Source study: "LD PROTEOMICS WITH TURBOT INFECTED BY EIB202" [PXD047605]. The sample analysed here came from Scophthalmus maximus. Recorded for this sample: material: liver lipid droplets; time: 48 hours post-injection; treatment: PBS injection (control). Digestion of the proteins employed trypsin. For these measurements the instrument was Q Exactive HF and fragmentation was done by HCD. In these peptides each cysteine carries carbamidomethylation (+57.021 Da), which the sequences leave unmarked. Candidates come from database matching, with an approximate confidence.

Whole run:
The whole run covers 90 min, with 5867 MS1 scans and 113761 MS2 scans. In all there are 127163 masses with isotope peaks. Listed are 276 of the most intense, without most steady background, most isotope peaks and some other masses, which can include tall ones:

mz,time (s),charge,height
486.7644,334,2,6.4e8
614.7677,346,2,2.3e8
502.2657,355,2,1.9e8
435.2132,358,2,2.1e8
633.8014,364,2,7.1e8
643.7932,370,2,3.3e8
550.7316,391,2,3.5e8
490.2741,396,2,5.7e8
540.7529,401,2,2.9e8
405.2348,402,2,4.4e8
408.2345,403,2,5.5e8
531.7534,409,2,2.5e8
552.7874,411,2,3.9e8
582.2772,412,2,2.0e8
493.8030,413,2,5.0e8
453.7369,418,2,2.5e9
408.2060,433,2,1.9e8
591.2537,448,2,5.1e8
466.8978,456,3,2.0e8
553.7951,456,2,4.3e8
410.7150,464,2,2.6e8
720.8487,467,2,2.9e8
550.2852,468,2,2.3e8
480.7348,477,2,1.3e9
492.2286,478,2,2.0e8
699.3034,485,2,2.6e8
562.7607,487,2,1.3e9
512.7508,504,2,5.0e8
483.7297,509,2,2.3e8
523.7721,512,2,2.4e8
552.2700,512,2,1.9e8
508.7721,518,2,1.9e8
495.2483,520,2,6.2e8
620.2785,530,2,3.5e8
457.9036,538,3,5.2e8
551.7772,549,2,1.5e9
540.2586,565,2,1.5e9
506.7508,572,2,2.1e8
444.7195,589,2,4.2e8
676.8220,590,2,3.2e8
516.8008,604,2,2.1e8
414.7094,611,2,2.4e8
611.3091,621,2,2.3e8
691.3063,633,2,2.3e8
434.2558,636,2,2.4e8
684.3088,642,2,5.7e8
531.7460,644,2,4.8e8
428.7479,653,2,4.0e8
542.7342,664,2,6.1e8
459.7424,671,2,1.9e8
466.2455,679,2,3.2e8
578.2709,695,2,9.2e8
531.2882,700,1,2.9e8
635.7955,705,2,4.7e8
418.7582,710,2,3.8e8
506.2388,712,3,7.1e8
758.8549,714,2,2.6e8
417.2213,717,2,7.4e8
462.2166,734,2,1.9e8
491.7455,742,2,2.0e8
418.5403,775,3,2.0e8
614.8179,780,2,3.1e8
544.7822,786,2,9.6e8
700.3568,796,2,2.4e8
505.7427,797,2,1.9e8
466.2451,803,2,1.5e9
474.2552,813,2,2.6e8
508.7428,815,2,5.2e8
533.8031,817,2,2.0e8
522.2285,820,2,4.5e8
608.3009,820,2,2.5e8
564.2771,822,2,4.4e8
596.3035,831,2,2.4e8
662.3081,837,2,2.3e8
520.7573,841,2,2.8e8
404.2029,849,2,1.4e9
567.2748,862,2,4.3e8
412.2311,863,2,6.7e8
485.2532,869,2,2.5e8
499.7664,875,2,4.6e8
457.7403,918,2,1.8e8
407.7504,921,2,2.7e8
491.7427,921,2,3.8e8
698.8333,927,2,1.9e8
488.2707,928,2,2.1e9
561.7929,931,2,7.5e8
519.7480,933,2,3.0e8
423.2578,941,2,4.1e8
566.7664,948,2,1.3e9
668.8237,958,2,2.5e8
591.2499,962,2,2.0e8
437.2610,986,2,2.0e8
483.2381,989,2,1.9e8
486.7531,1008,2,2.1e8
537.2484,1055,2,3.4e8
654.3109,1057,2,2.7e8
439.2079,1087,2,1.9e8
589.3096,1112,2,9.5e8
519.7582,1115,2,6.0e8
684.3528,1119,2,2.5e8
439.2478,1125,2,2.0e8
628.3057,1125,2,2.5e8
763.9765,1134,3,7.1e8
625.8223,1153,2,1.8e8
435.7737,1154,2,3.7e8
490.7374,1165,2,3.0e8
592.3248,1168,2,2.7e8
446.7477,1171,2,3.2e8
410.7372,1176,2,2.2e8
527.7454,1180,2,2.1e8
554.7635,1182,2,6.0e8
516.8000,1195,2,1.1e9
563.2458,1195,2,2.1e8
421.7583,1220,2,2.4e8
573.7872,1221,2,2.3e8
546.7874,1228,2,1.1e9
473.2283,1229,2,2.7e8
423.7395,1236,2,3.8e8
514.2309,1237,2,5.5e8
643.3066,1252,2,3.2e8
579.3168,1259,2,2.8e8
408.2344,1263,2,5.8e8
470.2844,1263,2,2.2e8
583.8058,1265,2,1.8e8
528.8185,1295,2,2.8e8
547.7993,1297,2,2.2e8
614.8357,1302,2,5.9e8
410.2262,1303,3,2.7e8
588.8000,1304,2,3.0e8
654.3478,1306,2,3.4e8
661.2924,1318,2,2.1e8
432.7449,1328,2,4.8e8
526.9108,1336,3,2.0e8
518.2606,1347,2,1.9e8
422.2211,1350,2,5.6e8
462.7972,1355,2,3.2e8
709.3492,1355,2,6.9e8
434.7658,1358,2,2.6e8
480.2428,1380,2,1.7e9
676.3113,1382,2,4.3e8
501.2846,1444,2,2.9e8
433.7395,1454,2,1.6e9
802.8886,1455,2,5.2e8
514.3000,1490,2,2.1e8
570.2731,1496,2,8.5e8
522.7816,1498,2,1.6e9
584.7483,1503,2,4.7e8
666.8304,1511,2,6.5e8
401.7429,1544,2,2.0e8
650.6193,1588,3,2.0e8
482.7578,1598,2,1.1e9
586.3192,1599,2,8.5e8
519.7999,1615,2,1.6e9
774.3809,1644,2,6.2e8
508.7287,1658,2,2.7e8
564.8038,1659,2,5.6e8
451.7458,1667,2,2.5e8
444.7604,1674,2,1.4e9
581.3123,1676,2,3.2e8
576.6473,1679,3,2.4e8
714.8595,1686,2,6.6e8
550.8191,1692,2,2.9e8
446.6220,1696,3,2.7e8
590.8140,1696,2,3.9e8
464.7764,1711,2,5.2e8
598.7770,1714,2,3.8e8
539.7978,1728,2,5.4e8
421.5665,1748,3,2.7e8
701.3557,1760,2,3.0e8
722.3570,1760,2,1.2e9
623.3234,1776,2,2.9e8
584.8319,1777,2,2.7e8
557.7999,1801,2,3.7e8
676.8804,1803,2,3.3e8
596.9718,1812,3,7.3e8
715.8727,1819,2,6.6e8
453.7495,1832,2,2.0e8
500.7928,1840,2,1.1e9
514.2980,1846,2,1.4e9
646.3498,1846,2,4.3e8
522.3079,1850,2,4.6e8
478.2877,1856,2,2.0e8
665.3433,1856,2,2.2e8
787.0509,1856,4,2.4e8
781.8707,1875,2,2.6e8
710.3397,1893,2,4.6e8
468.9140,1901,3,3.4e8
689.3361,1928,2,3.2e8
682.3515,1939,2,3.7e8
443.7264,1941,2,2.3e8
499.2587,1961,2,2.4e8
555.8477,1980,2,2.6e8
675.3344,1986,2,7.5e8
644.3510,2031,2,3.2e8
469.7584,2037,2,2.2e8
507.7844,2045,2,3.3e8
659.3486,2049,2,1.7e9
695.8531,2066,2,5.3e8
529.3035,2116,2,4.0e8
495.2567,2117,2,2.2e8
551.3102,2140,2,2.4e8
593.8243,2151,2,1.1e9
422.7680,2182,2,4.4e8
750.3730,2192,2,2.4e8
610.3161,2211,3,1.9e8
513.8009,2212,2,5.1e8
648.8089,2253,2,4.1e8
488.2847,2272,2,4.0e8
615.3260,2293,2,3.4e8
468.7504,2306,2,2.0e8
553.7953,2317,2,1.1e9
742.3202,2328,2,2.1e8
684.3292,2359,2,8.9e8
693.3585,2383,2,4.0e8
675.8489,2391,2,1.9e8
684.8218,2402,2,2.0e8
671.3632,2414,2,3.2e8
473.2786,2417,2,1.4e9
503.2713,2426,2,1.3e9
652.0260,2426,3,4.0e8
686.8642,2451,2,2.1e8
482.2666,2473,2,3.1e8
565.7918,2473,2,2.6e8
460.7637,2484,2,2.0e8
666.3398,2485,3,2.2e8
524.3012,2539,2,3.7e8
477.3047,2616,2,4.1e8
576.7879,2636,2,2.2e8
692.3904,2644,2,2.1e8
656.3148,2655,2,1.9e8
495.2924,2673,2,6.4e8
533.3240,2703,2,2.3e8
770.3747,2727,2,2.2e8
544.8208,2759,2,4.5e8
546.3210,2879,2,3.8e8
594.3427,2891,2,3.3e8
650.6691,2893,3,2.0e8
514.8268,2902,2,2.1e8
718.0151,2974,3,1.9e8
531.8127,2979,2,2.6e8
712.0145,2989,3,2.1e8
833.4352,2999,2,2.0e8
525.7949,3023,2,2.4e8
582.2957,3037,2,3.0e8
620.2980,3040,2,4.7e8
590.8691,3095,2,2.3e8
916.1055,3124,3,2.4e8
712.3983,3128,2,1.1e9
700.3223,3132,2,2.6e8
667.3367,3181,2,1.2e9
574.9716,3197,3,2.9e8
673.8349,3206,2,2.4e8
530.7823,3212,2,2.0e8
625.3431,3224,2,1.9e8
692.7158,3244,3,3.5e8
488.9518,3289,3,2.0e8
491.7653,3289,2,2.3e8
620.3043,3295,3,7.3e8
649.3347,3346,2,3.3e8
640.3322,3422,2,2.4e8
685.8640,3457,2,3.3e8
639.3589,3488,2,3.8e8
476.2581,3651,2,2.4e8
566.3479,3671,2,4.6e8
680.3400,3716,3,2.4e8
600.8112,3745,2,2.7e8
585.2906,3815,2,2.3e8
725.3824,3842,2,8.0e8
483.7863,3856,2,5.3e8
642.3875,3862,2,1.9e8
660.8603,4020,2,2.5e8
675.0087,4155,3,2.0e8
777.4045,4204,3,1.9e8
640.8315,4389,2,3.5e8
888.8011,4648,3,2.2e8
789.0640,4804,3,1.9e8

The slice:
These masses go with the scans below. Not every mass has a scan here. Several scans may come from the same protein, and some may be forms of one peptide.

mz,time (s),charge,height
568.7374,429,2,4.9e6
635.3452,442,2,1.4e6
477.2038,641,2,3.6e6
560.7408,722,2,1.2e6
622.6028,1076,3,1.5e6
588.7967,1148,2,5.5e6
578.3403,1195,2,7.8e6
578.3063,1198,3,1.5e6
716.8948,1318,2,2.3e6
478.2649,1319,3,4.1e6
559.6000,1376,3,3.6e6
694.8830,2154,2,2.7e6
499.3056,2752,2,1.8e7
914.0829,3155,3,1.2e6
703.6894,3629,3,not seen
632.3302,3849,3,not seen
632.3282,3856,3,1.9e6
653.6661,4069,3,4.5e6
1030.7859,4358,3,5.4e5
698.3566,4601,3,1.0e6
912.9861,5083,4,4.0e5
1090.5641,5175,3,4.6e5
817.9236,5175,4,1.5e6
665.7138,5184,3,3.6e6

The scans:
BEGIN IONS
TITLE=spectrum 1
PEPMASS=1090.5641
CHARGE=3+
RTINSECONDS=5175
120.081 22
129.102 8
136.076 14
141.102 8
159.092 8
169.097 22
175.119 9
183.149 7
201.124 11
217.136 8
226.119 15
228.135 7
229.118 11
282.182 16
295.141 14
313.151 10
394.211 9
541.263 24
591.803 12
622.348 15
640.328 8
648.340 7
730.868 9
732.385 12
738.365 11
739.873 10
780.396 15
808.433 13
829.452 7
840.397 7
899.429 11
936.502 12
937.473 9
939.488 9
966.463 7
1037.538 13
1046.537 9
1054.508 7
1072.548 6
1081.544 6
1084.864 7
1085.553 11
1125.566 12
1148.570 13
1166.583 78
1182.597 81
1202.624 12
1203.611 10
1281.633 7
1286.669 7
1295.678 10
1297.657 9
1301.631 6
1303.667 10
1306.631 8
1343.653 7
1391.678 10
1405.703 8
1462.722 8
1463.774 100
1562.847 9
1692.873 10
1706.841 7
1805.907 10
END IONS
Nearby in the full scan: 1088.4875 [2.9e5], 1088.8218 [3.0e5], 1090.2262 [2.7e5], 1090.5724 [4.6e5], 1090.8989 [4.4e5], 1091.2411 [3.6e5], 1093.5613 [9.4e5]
Top hit: IPPSQVWQTEPQSVEVPALPFVTTFWER picked at isotope +1 (90%)
Protein: Amine oxidase (mao, A0A8D3E068)
Labelled peaks:
y12	1463.774
y9	1182.597
b10	1166.583
int PQSVE	541.263
Imm-F	120.081
int PA	169.097
int PAL	282.182
int PQ	226.119
b6	622.348
int PSQ-H2O	295.141
b7	808.433
b9	1037.538
b10-H2O	1148.570
b8	936.502
y12(2+)	732.385
y9(2+)	591.803
int VT	201.124
int VE	229.118
y5	738.365
y8	1085.553
y10	1295.678
b16	1805.907
b12	1391.678
int PSQ	313.151
y16(2+)	939.488
y13	1562.847
y1	175.119
int PA-CO	141.102
Imm-W	159.092
int PQSVEV	640.328
b15	1706.841
y10(2+)	648.340
int QV	228.135
a2	183.149

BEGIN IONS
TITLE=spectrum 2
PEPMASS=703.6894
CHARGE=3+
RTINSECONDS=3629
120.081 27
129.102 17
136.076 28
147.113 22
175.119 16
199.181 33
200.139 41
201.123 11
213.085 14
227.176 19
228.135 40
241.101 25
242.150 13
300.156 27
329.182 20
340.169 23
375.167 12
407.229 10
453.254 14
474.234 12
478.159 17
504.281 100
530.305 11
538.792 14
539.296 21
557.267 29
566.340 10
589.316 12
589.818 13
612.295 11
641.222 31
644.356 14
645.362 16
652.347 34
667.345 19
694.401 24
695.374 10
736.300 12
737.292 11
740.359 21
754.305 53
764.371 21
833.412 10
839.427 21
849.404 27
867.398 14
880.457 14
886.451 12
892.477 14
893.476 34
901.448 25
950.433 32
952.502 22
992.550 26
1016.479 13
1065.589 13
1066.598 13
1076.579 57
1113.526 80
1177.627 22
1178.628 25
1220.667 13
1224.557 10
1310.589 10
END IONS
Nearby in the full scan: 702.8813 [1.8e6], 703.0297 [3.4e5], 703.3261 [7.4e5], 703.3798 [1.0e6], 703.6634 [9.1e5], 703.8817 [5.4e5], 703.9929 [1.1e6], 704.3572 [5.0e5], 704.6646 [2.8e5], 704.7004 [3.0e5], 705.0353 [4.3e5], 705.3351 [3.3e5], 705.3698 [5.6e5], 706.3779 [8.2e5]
Top hit: ILPYNVVCSLGESM[Oxidation]LNQR (90%)
Protein: Flavin-containing monooxygenase (LOC118318507, A0A8D3B4T5)
Labelled peaks:
a2	199.181
y8	950.433
Imm-Y	136.076
y6	764.371
b2	227.176
y1	175.119
y4	530.305
y11	1310.589
Probable second peptide in the scan: DSQM[Oxidation]YLIQPDSFYPPYK, 3+, precursor 703.33. Ions: y1 147.113, y3 407.229, b4 478.159, y4 504.281, b5 641.222, y5 667.345, b6 754.305, b7 867.398, y7 901.448, y8 1016.479, y9 1113.526

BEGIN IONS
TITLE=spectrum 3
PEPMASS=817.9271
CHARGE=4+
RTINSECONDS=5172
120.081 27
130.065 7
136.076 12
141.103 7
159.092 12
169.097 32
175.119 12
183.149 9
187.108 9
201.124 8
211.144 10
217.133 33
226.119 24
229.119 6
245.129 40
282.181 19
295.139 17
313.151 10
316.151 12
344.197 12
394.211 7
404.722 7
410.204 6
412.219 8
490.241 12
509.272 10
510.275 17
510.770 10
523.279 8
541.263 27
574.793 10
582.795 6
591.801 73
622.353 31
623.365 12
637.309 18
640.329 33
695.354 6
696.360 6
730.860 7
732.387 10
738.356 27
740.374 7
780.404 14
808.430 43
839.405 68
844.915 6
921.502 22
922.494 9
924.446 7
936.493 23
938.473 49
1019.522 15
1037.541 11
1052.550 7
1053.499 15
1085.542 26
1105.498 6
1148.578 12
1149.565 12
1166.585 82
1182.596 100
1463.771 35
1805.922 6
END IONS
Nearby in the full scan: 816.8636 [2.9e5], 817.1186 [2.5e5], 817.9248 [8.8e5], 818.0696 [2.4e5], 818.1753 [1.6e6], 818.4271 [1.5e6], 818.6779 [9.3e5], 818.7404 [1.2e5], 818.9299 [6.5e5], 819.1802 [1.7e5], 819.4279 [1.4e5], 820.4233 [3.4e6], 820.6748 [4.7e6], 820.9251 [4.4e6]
Top hit: IPPSQVWQTEPQSVEVPALPFVTTFWER (98%)
Protein: Amine oxidase (mao, A0A8D3E068)
Labelled peaks:
y9	1182.596
b10	1166.585
y9(2+)	591.801
y6	839.405
y7	938.473
b7	808.430
int PF	245.129
y12	1463.771
int PQSVEV	640.329
int PF-CO	217.133
int PA	169.097
b6	622.353
int PQSVE	541.263
y5	738.356
Imm-F	120.081
y8	1085.542
int PQ	226.119
b8	936.493
int PAL	282.181
y4	637.309
int PSQ-H2O	295.139
b9-H2O	1019.522
int PFV	344.197
y3	490.241
y1	175.119
b10-NH3	1149.565
Imm-W	159.092
int SVE	316.151
b10-H2O	1148.578
b9	1037.541
b2	211.144
int PPSQV	509.272
int PSQ	313.151
y12(2+)	732.387
a2	183.149
int SV	187.108
int VT	201.124
int PSQV	412.219
int PA-CO	141.103
b16	1805.922
y9-H2O(2+)	582.795
int PPSQVW	695.354
int PPSQ	410.204
int VE	229.119

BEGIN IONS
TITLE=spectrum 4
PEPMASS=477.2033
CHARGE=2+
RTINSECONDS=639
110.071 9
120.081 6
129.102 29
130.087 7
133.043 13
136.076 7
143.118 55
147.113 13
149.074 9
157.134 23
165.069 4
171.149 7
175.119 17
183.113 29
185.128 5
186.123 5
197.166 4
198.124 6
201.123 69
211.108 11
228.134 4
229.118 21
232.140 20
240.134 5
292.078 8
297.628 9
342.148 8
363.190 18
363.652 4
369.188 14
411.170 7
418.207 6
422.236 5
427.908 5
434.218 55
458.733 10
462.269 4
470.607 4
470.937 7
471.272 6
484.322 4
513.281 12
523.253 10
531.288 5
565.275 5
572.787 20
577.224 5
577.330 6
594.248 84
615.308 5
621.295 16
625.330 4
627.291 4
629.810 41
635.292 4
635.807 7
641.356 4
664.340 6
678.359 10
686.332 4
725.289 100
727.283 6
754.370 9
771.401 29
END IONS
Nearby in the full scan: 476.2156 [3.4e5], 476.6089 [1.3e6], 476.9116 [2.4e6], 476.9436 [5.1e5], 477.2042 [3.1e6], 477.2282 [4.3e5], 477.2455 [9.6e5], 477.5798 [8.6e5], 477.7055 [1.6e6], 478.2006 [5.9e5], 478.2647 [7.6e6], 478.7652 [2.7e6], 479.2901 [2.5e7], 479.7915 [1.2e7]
Top hit: EVMCAMGR (99%)
Protein: Amine oxidase (mao, A0A8D3E068)
Labelled peaks:
y6	725.289
y5	594.248
a2	201.123
y4	434.218
b2	229.118
y2	232.140
y1	175.119
Imm-C(cam)	133.043
b2-H2O	211.108
y5(2+)	297.628
int MC	292.078
b3-H2O	342.148
y5-NH3	577.224

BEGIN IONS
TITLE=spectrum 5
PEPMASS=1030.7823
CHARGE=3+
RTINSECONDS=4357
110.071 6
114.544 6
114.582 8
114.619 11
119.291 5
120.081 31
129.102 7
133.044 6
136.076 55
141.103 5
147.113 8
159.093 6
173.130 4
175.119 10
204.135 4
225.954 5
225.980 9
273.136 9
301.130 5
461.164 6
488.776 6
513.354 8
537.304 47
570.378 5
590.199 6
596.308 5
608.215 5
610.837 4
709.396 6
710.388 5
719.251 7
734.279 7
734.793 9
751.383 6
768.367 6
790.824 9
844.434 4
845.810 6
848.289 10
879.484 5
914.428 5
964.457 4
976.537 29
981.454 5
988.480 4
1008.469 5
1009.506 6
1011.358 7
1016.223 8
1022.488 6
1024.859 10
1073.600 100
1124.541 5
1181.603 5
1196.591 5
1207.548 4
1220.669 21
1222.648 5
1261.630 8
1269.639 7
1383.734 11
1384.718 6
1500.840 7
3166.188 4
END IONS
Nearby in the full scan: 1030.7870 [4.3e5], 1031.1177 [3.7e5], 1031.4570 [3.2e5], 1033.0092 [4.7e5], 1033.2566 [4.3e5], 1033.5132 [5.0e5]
Top hit: NWCEEEYSGGCYTAYFPPGILTQYGK (99%)
Protein: Amine oxidase (mao, A0A8D3E068)
Labelled peaks:
y10	1073.600
Imm-Y	136.076
y10(2+)	537.304
Imm-F	120.081
y9	976.537
y11	1220.669
y12	1383.734
b6	848.289
a2	273.136
y1	147.113
b7	1011.358
y1-H2O	129.102
b5	719.251
y6	709.396
Imm-C(cam)	133.044
y9(2+)	488.776
Imm-W	159.093
b3	461.164
b4	590.199
b2	301.130
y8	879.484
y5	596.308
y11(2+)	610.837
y2	204.135
y18-NH3(2+)	988.480

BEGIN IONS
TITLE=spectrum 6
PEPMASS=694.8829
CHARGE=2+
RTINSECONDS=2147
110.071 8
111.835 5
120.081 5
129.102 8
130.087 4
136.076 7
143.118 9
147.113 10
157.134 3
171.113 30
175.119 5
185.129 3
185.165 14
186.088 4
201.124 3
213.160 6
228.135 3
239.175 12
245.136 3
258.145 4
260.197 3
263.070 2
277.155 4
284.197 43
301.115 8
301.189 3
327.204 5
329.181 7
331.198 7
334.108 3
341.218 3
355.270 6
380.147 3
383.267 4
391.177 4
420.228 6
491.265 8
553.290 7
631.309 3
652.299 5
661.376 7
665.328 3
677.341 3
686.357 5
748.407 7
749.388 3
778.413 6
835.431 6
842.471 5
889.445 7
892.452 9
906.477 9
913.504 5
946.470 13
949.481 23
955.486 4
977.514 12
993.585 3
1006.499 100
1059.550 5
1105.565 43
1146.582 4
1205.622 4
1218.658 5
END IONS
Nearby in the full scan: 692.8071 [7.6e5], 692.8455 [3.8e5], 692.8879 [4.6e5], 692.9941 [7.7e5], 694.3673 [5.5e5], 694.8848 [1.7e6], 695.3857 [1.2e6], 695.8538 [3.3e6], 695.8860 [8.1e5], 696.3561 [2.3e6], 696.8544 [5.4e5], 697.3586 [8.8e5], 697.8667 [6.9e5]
Top hit: VAIVGGGSSGLACIK (99%)
Protein: Flavin-containing monooxygenase (LOC118318507, A0A8D3B4T5)
Labelled peaks:
y11	1006.499
y12	1105.565
b3	284.197
b2	171.113
y10	949.481
int IV-CO	185.165
y1	147.113
y9	892.452
a2	143.118
y4	491.265
y1-H2O	129.102
y6	661.376
int SGLA	329.181
y7	748.407
y12(2+)	553.290
int IV	213.160
y8	835.431
y3	420.228
a4	355.270
precursor-NH3(2+)	686.357
y13	1218.658
int IVGG	327.204
b4	383.267
int SGL	258.145
y1-NH3	130.087
int AIVG	341.218
int AI	185.129
y2	260.197
int AI-CO	157.134
Probable second peptide in the scan: GQDLAQLM[Oxidation]TEIR, 2+, precursor 695.85. Ions: y1 175.119, b2 186.088, b3 301.115, y5 665.328, y6 778.413, y7 906.477, y8 977.514, y10 1205.622

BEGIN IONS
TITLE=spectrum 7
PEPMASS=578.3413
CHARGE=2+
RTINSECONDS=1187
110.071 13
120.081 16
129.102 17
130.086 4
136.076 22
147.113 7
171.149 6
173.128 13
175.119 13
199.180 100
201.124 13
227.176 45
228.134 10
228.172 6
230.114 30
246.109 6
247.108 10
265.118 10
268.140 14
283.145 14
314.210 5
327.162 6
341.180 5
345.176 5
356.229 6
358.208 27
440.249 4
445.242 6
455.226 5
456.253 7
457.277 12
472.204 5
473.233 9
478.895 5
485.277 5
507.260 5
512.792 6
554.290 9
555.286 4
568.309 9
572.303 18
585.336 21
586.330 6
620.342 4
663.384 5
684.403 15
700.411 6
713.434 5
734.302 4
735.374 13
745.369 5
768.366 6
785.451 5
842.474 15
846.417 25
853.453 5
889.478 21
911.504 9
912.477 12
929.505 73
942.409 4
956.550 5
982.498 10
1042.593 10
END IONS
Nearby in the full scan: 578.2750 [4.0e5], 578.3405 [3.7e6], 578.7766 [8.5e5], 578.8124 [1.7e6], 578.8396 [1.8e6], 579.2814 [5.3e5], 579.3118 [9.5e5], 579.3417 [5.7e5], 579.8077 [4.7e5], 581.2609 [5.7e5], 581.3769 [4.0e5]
Top hit: ILSGTVQVKPN (99%)
Protein: Flavin-containing monooxygenase (LOC118318507, A0A8D3B4T5)
Labelled peaks:
a2	199.180
y9	929.505
b2	227.176
y2	230.114
y3	358.208
y5	585.336
y8	842.474
y6	684.403
int LS	201.124
int LS-CO	173.128
y4	457.277
y9-NH3	912.477
int VQ	228.134
y10	1042.593
y5-NH3	568.309
y9-H2O(2+)	456.253
int QVK	356.229
int SGT	246.109
y10-H2O(2+)	512.792
int VK	228.172
int SGTV	345.176
b3	314.210
y7	785.451
y3-NH3	341.180
y4-NH3	440.249

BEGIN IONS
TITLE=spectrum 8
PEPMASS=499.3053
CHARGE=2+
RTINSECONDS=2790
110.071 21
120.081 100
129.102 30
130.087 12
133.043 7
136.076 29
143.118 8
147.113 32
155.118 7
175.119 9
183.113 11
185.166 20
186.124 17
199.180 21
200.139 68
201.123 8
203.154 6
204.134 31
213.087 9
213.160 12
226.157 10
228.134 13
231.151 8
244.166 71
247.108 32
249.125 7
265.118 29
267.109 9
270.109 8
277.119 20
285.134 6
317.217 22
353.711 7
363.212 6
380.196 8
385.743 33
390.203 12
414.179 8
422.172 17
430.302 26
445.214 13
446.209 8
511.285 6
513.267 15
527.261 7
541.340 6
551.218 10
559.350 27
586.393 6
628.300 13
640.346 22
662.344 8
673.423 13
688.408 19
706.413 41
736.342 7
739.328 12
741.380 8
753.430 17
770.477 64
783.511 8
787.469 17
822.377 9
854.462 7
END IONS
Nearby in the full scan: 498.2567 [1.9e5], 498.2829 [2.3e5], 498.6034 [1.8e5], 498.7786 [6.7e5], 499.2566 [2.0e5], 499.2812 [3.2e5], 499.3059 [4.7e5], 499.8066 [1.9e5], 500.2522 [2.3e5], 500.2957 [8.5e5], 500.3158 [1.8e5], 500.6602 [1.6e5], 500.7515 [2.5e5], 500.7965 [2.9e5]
Top hit: NLPSVGGLLK (98%)
Protein: Amine oxidase (mao, A0A8D3E068)
Labelled peaks:
y5(2+)	244.166
a2	200.139
y8	770.477
y8(2+)	385.743
y1	147.113
y1-H2O	129.102
y4	430.302
y7	673.423
b2	228.134
y1-NH3	130.087
y6	586.393
b5	511.285

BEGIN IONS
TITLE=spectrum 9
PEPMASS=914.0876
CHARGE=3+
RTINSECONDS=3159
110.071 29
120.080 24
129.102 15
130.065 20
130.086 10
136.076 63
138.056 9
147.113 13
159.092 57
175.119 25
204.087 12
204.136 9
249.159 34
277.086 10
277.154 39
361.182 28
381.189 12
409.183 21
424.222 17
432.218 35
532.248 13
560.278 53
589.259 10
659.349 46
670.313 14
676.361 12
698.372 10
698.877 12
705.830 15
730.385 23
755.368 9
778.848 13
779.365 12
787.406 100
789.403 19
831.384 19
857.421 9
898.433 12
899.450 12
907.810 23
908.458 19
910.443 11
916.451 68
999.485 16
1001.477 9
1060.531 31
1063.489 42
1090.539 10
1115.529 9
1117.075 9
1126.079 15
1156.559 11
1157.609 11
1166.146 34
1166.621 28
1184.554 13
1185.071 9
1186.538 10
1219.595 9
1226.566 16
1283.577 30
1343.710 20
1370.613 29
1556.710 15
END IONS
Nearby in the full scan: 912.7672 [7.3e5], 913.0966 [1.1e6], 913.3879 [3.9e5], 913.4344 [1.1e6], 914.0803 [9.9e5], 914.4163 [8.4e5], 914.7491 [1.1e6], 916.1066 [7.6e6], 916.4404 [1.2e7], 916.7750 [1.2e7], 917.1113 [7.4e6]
Top hit: LYFAGTETATEWSGYM[Oxidation]EGAVQAGER (90%)
Protein: Amine oxidase (mao, A0A8D3E068)
Labelled peaks:
y8	787.406
y9	916.451
Imm-Y	136.076
Imm-W	159.092
y5	560.278
y6	659.349
y10	1063.489
b2	277.154
y4	432.218
a2	249.159
y12	1283.577
b12	1370.613
y3	361.182
y1	175.119
Imm-F	120.080
y7	730.385
b3	424.222
y11	1226.566
y10-CH4SO	999.485
y14	1556.710
b11	1184.554
y10(2+)	532.248
y14(2+)	778.848
y9-H2O	898.433
a11	1156.559
int M[Oxidation]E	277.086

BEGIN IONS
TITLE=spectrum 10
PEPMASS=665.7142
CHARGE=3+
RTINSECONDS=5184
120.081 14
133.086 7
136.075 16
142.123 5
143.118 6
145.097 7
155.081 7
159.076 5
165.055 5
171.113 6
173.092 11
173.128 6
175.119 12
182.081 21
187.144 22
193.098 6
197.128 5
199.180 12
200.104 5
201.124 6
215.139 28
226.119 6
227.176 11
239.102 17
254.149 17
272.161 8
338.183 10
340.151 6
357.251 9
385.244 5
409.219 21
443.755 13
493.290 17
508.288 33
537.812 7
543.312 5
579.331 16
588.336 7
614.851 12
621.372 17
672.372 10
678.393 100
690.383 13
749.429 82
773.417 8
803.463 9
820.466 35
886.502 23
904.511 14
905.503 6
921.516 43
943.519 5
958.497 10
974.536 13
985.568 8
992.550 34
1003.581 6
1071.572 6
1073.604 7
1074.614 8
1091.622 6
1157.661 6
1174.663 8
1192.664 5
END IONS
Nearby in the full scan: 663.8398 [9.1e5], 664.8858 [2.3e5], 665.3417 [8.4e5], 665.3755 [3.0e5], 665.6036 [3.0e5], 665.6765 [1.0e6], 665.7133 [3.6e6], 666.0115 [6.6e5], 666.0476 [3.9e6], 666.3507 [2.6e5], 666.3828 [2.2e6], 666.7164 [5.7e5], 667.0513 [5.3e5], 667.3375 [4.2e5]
Top hit: LTGLSAFLTVATAAGLVAYR (99%)
Protein: Amine oxidase (mao, A0A8D3E068)
Labelled peaks:
y6	678.393
y7	749.429
y9	921.516
y8	820.466
y10	992.550
y4	508.288
b2	215.139
b9-H2O	886.502
a2	187.144
y3	409.219
b3-H2O	254.149
y5	621.372
Imm-Y	136.075
Imm-F	120.081
b9	904.511
y10-H2O	974.536
b7	690.383
y1	175.119
int AT	173.092
b7-H2O	672.372
y2	338.183
a4	357.251
b8	803.463
b3	272.161
b10-H2O	985.568
y12-H2O	1174.663
b11	1074.614
int AT-CO	145.097
int AT-H2O	155.081
y11-H2O	1073.604
int GL	171.113
int LS	201.124
int GL-CO	143.118
b12-H2O	1157.661
int LS-CO	173.128
b10	1003.581
y11	1091.622
int TG	159.076
b6	543.312
b2-H2O	197.128
int AAG	200.104
y12	1192.664
b4	385.244

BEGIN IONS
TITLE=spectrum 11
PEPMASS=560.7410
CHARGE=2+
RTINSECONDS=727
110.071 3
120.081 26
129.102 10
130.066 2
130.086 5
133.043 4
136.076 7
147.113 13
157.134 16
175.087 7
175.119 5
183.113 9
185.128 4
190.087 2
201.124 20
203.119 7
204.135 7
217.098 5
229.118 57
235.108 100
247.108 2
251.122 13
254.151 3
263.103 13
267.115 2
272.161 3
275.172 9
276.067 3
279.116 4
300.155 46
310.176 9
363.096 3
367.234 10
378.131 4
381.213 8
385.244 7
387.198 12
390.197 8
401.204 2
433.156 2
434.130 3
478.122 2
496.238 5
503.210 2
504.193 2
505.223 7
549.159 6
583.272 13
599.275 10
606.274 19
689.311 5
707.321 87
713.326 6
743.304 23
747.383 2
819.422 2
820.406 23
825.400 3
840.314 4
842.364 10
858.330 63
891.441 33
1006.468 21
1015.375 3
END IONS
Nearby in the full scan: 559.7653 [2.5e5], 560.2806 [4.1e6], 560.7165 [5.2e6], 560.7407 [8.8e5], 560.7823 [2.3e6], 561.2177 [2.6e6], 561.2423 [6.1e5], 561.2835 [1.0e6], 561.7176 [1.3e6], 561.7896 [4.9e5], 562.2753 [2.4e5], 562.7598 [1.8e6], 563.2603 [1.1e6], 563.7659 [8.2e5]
Top hit: FMENPDPDR (90%)
Protein: Flavin-containing monooxygenase (LOC118318507, A0A8D3B4T5)
Labelled peaks:
Imm-F	120.081
a2	251.122
y3	387.198
y7	842.364
y5	599.275
y6	713.326
y1	175.119
b2	279.116
b4-H2O	504.193
Probable second peptide in the scan: LDAITTDDAGK, 2+, precursor 560.28. Ions: y1 147.113, y2 204.135, b2 229.118, y3 275.172, b3 300.155, y4 390.197, y5 505.223, y6 606.274, y7 707.321, y8 820.406, y9 891.441, y10 1006.468

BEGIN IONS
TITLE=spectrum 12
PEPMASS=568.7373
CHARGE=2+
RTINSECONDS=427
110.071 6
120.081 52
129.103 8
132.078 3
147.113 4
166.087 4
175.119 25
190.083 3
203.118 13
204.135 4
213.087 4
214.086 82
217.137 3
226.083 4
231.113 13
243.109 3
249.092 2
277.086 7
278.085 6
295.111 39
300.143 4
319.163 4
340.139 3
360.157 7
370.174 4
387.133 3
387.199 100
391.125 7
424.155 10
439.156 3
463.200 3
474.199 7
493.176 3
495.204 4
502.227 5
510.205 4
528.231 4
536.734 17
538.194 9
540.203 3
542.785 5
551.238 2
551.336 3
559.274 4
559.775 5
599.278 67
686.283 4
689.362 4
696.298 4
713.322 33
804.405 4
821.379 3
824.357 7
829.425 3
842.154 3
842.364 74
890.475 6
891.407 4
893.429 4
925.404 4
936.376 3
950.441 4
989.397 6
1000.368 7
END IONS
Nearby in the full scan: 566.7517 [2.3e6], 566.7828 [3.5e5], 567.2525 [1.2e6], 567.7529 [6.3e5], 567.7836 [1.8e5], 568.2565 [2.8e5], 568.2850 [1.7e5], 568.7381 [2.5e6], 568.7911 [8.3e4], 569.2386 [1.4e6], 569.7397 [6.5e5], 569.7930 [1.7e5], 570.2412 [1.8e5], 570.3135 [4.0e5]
Compared with scan 11, the neutral mass is about 15.99 Da heavier. Recurring here: that scan's y1, y3, y5, y6 and y7. Moved by the same mass: scan 11's b2 to 295.111.
Top hit: FM[Oxidation]ENPDPDR (99%)
Protein: Flavin-containing monooxygenase (LOC118318507, A0A8D3B4T5)
Labelled peaks:
y3	387.199
y7	842.364
y5	599.278
Imm-F	120.081
b2	295.111
y6	713.322
y1	175.119
b2-CH4SO	231.113
b3	424.155
b4	538.194
y7-H2O	824.357
int M[Oxidation]E	277.086
b3-CH4SO	360.157
int M[Oxidation]EN	391.125
b4-CH4SO	474.199
y8	989.397
y4	502.227
y8(2+)	495.204
b6-CH4SO	686.283
y8-CH4SO	925.404
a4	510.205
y6-NH3	696.298
y3-NH3	370.174
int PD	213.087
y5(2+)	300.143
int M[Oxidation]E-CO	249.092

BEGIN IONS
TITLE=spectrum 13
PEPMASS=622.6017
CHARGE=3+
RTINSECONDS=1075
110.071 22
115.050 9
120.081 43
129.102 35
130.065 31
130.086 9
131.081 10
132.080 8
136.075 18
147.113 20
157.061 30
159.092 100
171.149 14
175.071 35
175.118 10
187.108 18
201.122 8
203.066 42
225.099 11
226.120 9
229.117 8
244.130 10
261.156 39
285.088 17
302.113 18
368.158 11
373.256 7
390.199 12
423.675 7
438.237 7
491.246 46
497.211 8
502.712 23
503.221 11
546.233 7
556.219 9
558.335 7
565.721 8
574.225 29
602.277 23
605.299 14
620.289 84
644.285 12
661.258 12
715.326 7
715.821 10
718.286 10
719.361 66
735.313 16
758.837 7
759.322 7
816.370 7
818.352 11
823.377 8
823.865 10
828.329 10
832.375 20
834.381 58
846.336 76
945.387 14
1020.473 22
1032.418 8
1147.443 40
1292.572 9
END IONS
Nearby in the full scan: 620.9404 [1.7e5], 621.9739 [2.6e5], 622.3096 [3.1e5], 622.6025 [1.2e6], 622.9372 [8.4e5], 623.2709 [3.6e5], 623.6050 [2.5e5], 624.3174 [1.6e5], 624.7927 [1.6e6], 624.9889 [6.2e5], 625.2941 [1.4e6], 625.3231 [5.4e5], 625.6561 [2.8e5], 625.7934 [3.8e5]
Top hit: SDFSHSGQWDVETENK (99%)
Protein: Flavin-containing monooxygenase (LOC118318507, A0A8D3B4T5)
Labelled peaks:
Imm-W	159.092
y5	620.289
b8	846.336
y6	719.361
y7	834.381
y4	491.246
Imm-F	120.081
b2	203.066
b10	1147.443
y2	261.156
y1-H2O	129.102
a2	175.071
b5	574.225
y5-H2O	602.277
y8	1020.473
Imm-H	110.071
y14(2+)	832.375
y1	147.113
int WD	302.113
y3	390.199
b6	661.258
int SH	225.099
y2-NH3	244.130
y2(2+)	131.081
b8-H2O	828.329
y14-NH3(2+)	823.865
b7	718.286
b5-H2O	556.219
y11	1292.572
y1-NH3	130.086
int VE	229.117
y14-H2O(2+)	823.377
b9	1032.418
int VE-CO	201.122
a5	546.233
y7-H2O	816.370
y12(2+)	715.326
y13(2+)	758.837
b8(2+)	423.675

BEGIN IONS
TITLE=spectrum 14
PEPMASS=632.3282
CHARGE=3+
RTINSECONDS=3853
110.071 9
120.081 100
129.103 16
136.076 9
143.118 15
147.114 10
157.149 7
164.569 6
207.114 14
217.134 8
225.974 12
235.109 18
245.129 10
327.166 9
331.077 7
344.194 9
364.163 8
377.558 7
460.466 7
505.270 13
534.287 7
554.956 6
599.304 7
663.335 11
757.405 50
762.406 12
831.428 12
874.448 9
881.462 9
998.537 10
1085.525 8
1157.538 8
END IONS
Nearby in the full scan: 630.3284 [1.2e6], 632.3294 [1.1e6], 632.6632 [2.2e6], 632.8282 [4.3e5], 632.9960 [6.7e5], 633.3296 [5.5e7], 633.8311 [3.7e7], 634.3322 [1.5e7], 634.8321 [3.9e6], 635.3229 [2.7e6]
Top hit: FSFPFLASHVVSVSENK (90%)
Protein: Flavin-containing monooxygenase (LOC118318507, A0A8D3B4T5)
Labelled peaks:
Imm-F	120.081
y14(2+)	757.405
b2	235.109
y1-H2O	129.103
a2	207.114
y7	762.406
y6	663.335
int FP	245.129
y1	147.114
y9	998.537
y16(2+)	874.448
Imm-H	110.071
b3-H2O	364.163
int FP-CO	217.134
y10-H2O(2+)	534.287

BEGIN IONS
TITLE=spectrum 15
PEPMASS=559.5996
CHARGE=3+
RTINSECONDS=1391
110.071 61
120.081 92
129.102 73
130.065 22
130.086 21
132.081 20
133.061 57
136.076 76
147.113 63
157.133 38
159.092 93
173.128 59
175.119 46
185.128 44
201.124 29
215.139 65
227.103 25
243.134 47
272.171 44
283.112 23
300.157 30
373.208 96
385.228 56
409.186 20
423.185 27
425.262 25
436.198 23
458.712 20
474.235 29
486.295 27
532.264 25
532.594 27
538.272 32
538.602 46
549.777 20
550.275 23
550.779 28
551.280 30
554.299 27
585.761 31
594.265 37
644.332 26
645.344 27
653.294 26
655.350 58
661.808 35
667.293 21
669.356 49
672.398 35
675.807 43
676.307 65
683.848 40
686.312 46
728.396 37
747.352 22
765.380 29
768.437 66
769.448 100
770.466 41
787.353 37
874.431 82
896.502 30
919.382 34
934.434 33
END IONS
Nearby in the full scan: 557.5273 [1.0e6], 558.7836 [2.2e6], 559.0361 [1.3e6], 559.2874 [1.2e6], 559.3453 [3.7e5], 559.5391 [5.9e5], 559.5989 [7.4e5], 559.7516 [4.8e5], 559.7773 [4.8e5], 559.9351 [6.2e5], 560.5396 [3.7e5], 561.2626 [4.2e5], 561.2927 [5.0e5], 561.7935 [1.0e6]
Top hit: M[Oxidation]YADHFQLTEHIR (99%)
Protein: Flavin-containing monooxygenase (LOC118318507, A0A8D3B4T5)
Labelled peaks:
Imm-F	120.081
Imm-Y	136.076
y6	768.437
Imm-H	110.071
y5	655.350
y1	175.119
y11(2+)	683.848
y7	896.502
y12(2+)	765.380
y4	554.299
y3	425.262
a2	283.112
Probable second peptide in the scan: WDSQKPHNHGYIPSVLPEK, 4+, precursor 558.78. Ions: y1 147.113, y3 373.208, y4 486.295, y6 672.398, y7 769.448

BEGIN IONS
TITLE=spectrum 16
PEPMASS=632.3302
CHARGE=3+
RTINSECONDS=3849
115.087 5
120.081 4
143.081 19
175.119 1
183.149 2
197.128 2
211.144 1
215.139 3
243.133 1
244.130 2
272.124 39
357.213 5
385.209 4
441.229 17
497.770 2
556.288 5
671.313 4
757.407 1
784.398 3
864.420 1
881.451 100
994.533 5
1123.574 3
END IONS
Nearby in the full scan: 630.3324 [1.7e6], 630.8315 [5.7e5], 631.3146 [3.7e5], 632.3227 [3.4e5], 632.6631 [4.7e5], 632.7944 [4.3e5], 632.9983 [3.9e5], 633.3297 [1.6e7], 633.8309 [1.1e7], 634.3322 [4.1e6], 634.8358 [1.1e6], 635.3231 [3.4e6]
Top hit: FSFPFLASHVVSVSENK (60%); none of these (40%)
Protein: Flavin-containing monooxygenase (LOC118318507, A0A8D3B4T5), if the peptide is right
Labelled peaks:
Imm-F	120.081
y2-NH3	244.130
y14(2+)	757.407
Probable second peptide in the scan: AAEIPIDSFFR, 2+, precursor 633.33. Ions: b2 143.081, y1 175.119, b3 272.124, b4 385.209, y4 556.288, y5 671.313, y6 784.398, y7 881.451, y8 994.533, y9 1123.574

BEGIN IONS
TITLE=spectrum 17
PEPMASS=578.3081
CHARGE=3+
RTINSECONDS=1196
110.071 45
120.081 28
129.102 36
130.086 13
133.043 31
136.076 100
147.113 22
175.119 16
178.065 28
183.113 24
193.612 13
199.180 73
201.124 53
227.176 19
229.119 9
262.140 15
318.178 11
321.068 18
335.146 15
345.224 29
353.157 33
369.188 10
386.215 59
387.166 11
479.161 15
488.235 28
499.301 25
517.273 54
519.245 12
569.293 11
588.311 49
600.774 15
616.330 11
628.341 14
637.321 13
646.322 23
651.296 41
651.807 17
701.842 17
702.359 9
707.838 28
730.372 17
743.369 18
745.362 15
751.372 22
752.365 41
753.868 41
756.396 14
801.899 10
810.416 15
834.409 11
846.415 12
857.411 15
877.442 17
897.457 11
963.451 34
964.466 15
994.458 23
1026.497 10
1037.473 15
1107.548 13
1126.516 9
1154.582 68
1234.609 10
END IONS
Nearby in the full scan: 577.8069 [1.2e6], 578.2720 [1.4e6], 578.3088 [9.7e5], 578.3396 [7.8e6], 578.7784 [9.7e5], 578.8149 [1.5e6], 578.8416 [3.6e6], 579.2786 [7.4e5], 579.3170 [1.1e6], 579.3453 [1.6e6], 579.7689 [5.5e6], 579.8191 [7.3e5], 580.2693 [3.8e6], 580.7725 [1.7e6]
Top hit: LLSQHPTVNDELPNR (90%)
Protein: Flavin-containing monooxygenase (LOC118318507, A0A8D3B4T5)
Labelled peaks:
a2	199.180
y10	1154.582
y3	386.215
Imm-H	110.071
y13(2+)	753.868
int SQH	353.157
y4	499.301
y11(2+)	646.322
b2	227.176
y6	743.369
y12-NH3(2+)	701.842
y1	175.119
int SQH-H2O	335.146
y13-NH3(2+)	745.362
y7	857.411
y14(2+)	810.416
y5	628.341
y3(2+)	193.612
y11-H2O(2+)	637.321
y14-NH3(2+)	801.899
y3-NH3	369.188
b11	1234.609
Probable second peptide in the scan: EVTTGHLNEYAGDGLR, 3+, precursor 577.95. Ions: b2 229.119, y3 345.224, b5 488.235, y5 517.273, y6 588.311, y7 751.372, y9 994.458, y10 1107.548

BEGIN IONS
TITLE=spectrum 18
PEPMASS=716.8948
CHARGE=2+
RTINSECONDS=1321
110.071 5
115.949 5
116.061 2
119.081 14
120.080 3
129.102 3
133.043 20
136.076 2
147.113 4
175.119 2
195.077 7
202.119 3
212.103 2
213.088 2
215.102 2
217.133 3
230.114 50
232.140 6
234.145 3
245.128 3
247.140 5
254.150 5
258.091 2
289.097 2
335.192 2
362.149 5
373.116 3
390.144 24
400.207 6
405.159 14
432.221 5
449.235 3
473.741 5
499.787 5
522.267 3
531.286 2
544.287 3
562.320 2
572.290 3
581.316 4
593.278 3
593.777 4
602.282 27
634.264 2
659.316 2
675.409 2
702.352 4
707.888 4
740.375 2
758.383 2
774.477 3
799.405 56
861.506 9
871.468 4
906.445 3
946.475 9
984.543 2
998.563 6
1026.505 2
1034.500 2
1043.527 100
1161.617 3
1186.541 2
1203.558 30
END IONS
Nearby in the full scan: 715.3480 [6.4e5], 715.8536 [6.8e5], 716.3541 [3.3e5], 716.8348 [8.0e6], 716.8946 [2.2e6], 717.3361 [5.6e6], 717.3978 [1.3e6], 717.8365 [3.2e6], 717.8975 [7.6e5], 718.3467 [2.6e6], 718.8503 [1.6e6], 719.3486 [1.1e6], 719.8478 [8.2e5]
Top hit: ASIYHSVIINTSK (90%)
Protein: Flavin-containing monooxygenase (LOC118318507, A0A8D3B4T5)
Labelled peaks:
y8	861.506
y9	998.563
b3-H2O	254.150
Imm-H	110.071
y9(2+)	499.787
precursor-H2O(2+)	707.888
b8	871.468
y10(2+)	581.316
y1	147.113
y10	1161.617
y1-H2O	129.102
b5	572.290
y4	449.235
a5	544.287
y2	234.145
y7	774.477
Imm-Y	136.076
b7	758.383
y5	562.320
y6	675.409
b7-H2O	740.375
y3	335.192
b9	984.543
b6	659.316
Probable second peptide in the scan: TQCPFPGNVAEGR, 2+, precursor 716.84. Ions: y1 175.119, b2 230.114, y2 232.140, b3 390.144, y4 432.221, y5 531.286, b5 634.264, y7 702.352, y8 799.405, y9 946.475, y10 1043.527, y11 1203.558

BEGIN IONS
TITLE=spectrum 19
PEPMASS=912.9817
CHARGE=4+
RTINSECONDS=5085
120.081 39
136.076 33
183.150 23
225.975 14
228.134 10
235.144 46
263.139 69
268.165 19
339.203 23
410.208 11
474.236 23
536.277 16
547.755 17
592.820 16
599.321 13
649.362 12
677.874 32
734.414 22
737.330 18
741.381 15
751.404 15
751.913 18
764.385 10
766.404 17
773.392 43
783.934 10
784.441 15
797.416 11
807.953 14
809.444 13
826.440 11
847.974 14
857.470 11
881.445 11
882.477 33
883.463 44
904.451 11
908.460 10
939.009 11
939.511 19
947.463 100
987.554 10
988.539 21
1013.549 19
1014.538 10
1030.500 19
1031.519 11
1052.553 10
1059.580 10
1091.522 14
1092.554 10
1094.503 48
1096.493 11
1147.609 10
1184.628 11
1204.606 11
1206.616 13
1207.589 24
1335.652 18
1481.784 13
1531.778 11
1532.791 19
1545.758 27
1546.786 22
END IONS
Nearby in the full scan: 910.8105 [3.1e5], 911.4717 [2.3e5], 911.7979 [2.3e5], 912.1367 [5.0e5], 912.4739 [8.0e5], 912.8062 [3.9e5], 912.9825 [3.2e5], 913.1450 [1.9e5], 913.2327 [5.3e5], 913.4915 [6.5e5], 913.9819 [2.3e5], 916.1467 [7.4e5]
Top hit: YVFPPELDHPTLAIIGLVQPLGAIM[Oxidation]PISEM[Oxidation]QAR (90%)
Protein: Flavin-containing monooxygenase (LOC118318507, A0A8D3B4T5)
Labelled peaks:
y8	947.463
b2	263.139
y9	1094.503
a2	235.144
y8-CH4SO	883.463
y14(2+)	773.392
Imm-F	120.081
Imm-Y	136.076
b16(2+)	882.477
y14	1545.758
y10	1207.589
int QPL	339.203
y8(2+)	474.236
b18(2+)	988.539
int PLG	268.165
b17(2+) isotope	939.511
y9-CH4SO	1030.500
y12	1335.652
y6	737.330
y9(2+)	547.755
int PLGAIM[Oxidation]	599.321
y14-CH4SO	1481.784
b14(2+)	797.416
b3	410.208
b17(2+)	939.009
int VQ	228.134
y14-H2O(2+)	764.385

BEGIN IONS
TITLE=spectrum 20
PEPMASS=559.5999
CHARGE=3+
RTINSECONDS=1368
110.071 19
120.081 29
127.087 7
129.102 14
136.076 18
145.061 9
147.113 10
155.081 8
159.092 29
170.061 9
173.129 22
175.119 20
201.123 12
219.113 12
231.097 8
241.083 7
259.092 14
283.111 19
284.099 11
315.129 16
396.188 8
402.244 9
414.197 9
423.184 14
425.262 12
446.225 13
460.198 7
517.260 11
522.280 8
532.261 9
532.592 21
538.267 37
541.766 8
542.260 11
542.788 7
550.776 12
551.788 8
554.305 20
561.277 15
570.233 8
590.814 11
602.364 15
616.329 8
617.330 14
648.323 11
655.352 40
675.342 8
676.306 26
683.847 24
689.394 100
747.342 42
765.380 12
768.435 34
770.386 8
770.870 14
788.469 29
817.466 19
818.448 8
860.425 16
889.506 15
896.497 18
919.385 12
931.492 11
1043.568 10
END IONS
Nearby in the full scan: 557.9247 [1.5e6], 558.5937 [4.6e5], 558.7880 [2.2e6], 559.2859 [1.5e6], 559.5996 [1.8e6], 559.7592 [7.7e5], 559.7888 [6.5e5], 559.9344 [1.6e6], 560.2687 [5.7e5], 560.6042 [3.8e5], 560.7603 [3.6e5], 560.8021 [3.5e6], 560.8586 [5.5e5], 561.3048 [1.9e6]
The same precursor as scan 15 and at about the same time. The peaks in common include scan 15's y1, y3, y4, y5, y6, y7, y11(2+) and y12(2+).
Top hit: M[Oxidation]YADHFQLTEHIR (99%)
Protein: Flavin-containing monooxygenase (LOC118318507, A0A8D3B4T5)
Labelled peaks:
y5	655.352
precursor-CH4SO(3+)	538.267
y6	768.435
Imm-F	120.081
y11(2+)	683.847
y1	175.119
y4	554.305
a2	283.111
Imm-H	110.071
Imm-Y	136.076
y7	896.497
y3	425.262
y12(2+)	765.380
y9(2+)	590.814
y10(2+)	648.323
y8	1043.568
b5-CH4SO	570.233
y8(2+)	522.280
Probable second peptide in the scan: EEIADWEAR, 2+, precursor 559.76. Ions: b2 259.092, y4 561.277, y5 676.306, y6 747.342, y7 860.425

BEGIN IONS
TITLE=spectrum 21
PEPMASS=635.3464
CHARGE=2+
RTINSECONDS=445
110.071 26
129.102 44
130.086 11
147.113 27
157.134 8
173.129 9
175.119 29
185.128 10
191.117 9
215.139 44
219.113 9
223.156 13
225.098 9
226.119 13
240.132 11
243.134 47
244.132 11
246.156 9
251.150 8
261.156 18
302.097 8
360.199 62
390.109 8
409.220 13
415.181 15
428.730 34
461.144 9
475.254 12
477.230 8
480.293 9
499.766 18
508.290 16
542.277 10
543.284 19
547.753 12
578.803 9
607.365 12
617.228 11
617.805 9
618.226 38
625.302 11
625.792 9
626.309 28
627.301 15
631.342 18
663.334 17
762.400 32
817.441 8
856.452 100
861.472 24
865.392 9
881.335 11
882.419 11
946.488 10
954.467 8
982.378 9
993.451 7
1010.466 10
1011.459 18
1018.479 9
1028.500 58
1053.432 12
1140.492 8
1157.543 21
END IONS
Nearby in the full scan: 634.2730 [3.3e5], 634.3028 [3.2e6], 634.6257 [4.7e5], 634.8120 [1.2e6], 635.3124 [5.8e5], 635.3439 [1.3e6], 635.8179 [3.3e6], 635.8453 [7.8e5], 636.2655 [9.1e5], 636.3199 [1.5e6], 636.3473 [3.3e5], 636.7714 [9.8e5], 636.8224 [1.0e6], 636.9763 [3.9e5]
Against scan 14, this peptide measures about 625.28 Da lighter. The peaks in common include that scan's y1, y6 and y7.
Top hit: LASHVVSVSENK (99%)
Protein: Flavin-containing monooxygenase (LOC118318507, A0A8D3B4T5)
Labelled peaks:
y1-H2O	129.102
y7	762.400
y1	147.113
Imm-H	110.071
y8	861.472
y10(2+)	543.284
y2	261.156
y9(2+)	499.766
y6	663.334
b5	508.290
b4	409.220
b6	607.365
y2-NH3	244.132
y1-NH3	130.086
b2	185.128
y11(2+)	578.803
a5	480.293
y4	477.230
a2	157.134

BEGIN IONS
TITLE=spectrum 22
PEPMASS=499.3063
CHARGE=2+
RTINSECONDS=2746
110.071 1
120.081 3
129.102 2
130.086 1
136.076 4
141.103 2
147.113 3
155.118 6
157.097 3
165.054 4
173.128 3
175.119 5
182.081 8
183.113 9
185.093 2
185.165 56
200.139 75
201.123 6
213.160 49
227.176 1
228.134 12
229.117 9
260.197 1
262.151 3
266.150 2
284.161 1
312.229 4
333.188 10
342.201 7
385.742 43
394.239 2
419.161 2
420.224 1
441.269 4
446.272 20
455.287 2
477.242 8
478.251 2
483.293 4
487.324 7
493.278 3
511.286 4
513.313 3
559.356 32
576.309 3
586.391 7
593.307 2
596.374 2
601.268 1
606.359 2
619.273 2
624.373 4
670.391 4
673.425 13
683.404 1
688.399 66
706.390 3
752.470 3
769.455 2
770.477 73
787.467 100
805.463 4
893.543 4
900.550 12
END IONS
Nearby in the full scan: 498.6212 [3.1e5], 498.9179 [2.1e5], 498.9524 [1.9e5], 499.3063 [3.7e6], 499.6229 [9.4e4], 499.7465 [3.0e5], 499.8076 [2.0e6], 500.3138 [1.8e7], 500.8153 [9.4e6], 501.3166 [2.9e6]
Same precursor as scan 8. Recurring here: that scan's b2, b5, y1, y6, y7, y8 and y8(2+).
Top hit: NLPSVGGLLK (99%)
Protein: Amine oxidase (mao, A0A8D3E068)
Labelled peaks:
a2	200.139
y8	770.477
y8(2+)	385.742
y7	673.425
b2	228.134
y5	487.324
y6	586.391
b5	511.286
a5	483.293
y1	147.113
y8-H2O	752.470
b5-H2O	493.278
y1-H2O	129.102
int PSV-H2O	266.150
y2	260.197
y1-NH3	130.086
int PSV	284.161

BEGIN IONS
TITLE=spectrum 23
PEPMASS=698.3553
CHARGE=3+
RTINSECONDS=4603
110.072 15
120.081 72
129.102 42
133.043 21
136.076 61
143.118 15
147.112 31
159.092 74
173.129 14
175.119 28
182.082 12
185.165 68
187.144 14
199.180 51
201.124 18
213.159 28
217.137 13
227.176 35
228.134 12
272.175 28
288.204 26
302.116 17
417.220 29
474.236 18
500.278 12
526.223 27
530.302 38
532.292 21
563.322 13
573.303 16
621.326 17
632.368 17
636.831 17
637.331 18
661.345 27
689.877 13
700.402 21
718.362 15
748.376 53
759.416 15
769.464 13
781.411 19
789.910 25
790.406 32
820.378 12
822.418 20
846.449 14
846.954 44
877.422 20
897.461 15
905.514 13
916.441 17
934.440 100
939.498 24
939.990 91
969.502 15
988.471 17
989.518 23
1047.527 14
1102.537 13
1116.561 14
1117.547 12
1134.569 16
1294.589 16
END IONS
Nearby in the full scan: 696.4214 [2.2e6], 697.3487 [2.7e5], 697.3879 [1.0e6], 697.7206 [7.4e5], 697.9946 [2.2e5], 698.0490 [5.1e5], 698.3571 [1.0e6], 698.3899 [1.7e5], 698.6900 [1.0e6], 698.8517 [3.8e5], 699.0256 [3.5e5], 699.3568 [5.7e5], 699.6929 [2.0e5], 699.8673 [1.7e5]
Relative to scan 2, the neutral mass is about 16.00 Da lighter. The peaks in common include that scan's b2, y1 and y4. Moved by the same mass: scan 2's y6 to 748.376, y8 to 934.440, y11 to 1294.589.
Top hit: ILPYNVVCSLGESMLNQR (99%)
Protein: Flavin-containing monooxygenase (LOC118318507, A0A8D3B4T5)
Labelled peaks:
y8	934.440
Imm-Y	136.076
y6	748.376
a2	199.180
y4	530.302
b2	227.176
y3	417.220
y1	175.119
y5	661.345
Imm-C(cam)	133.043
b6	700.402
y7	877.422
int PYNV	474.236
int PYNVV	573.303
y11	1294.589
y9	1047.527

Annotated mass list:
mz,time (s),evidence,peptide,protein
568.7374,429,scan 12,FM[Oxidation]ENPDPDR,Flavin-containing monooxygenase (A0A8D3B4T5)
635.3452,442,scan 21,LASHVVSVSENK,Flavin-containing monooxygenase (A0A8D3B4T5)
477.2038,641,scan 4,EVMCAMGR,mao
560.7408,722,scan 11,FMENPDPDR,Flavin-containing monooxygenase (A0A8D3B4T5)
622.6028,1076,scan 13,SDFSHSGQWDVETENK,Flavin-containing monooxygenase (A0A8D3B4T5)
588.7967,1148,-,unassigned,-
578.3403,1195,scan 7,ILSGTVQVKPN,Flavin-containing monooxygenase (A0A8D3B4T5)
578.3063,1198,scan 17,LLSQHPTVNDELPNR,Flavin-containing monooxygenase (A0A8D3B4T5)
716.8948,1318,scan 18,ASIYHSVIINTSK,Flavin-containing monooxygenase (A0A8D3B4T5)
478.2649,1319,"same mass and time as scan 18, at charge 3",ASIYHSVIINTSK,Flavin-containing monooxygenase (A0A8D3B4T5)
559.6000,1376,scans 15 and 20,M[Oxidation]YADHFQLTEHIR,Flavin-containing monooxygenase (A0A8D3B4T5)
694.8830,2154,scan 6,VAIVGGGSSGLACIK,Flavin-containing monooxygenase (A0A8D3B4T5)
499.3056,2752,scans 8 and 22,NLPSVGGLLK,mao
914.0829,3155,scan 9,LYFAGTETATEWSGYM[Oxidation]EGAVQAGER,mao
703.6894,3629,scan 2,ILPYNVVCSLGESM[Oxidation]LNQR,Flavin-containing monooxygenase (A0A8D3B4T5)
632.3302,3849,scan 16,FSFPFLASHVVSVSENK (uncertain),"Flavin-containing monooxygenase (A0A8D3B4T5), if the peptide is right"
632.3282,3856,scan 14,FSFPFLASHVVSVSENK,Flavin-containing monooxygenase (A0A8D3B4T5)
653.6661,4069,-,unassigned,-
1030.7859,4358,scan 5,NWCEEEYSGGCYTAYFPPGILTQYGK,mao
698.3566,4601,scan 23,ILPYNVVCSLGESMLNQR,Flavin-containing monooxygenase (A0A8D3B4T5)
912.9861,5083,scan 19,YVFPPELDHPTLAIIGLVQPLGAIM[Oxidation]PISEM[Oxidation]QAR,Flavin-containing monooxygenase (A0A8D3B4T5)
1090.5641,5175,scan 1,IPPSQVWQTEPQSVEVPALPFVTTFWER picked at isotope +1,mao
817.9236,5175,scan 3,IPPSQVWQTEPQSVEVPALPFVTTFWER,mao
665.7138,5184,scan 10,LTGLSAFLTVATAAGLVAYR,mao

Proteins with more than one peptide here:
- Scans 1, 3, 4, 5, 8, 9, 10 and 22: 6 peptides of Amine oxidase (mao, A0A8D3E068). These scans cover residues 401-426, 435-459 and 463-528 of its 535 residues.
- Scans 2, 6, 7, 11, 12, 13, 14, 15, 17, 18, 19, 20, 21 and 23: 11 peptides of Flavin-containing monooxygenase (LOC118318507, A0A8D3B4T5). These scans cover residues 5-19, 43-64, 93-105, 117-132, 246-263, 277-302, 333-349 and 355-387 of its 556 residues. Scan 16 may belong here too.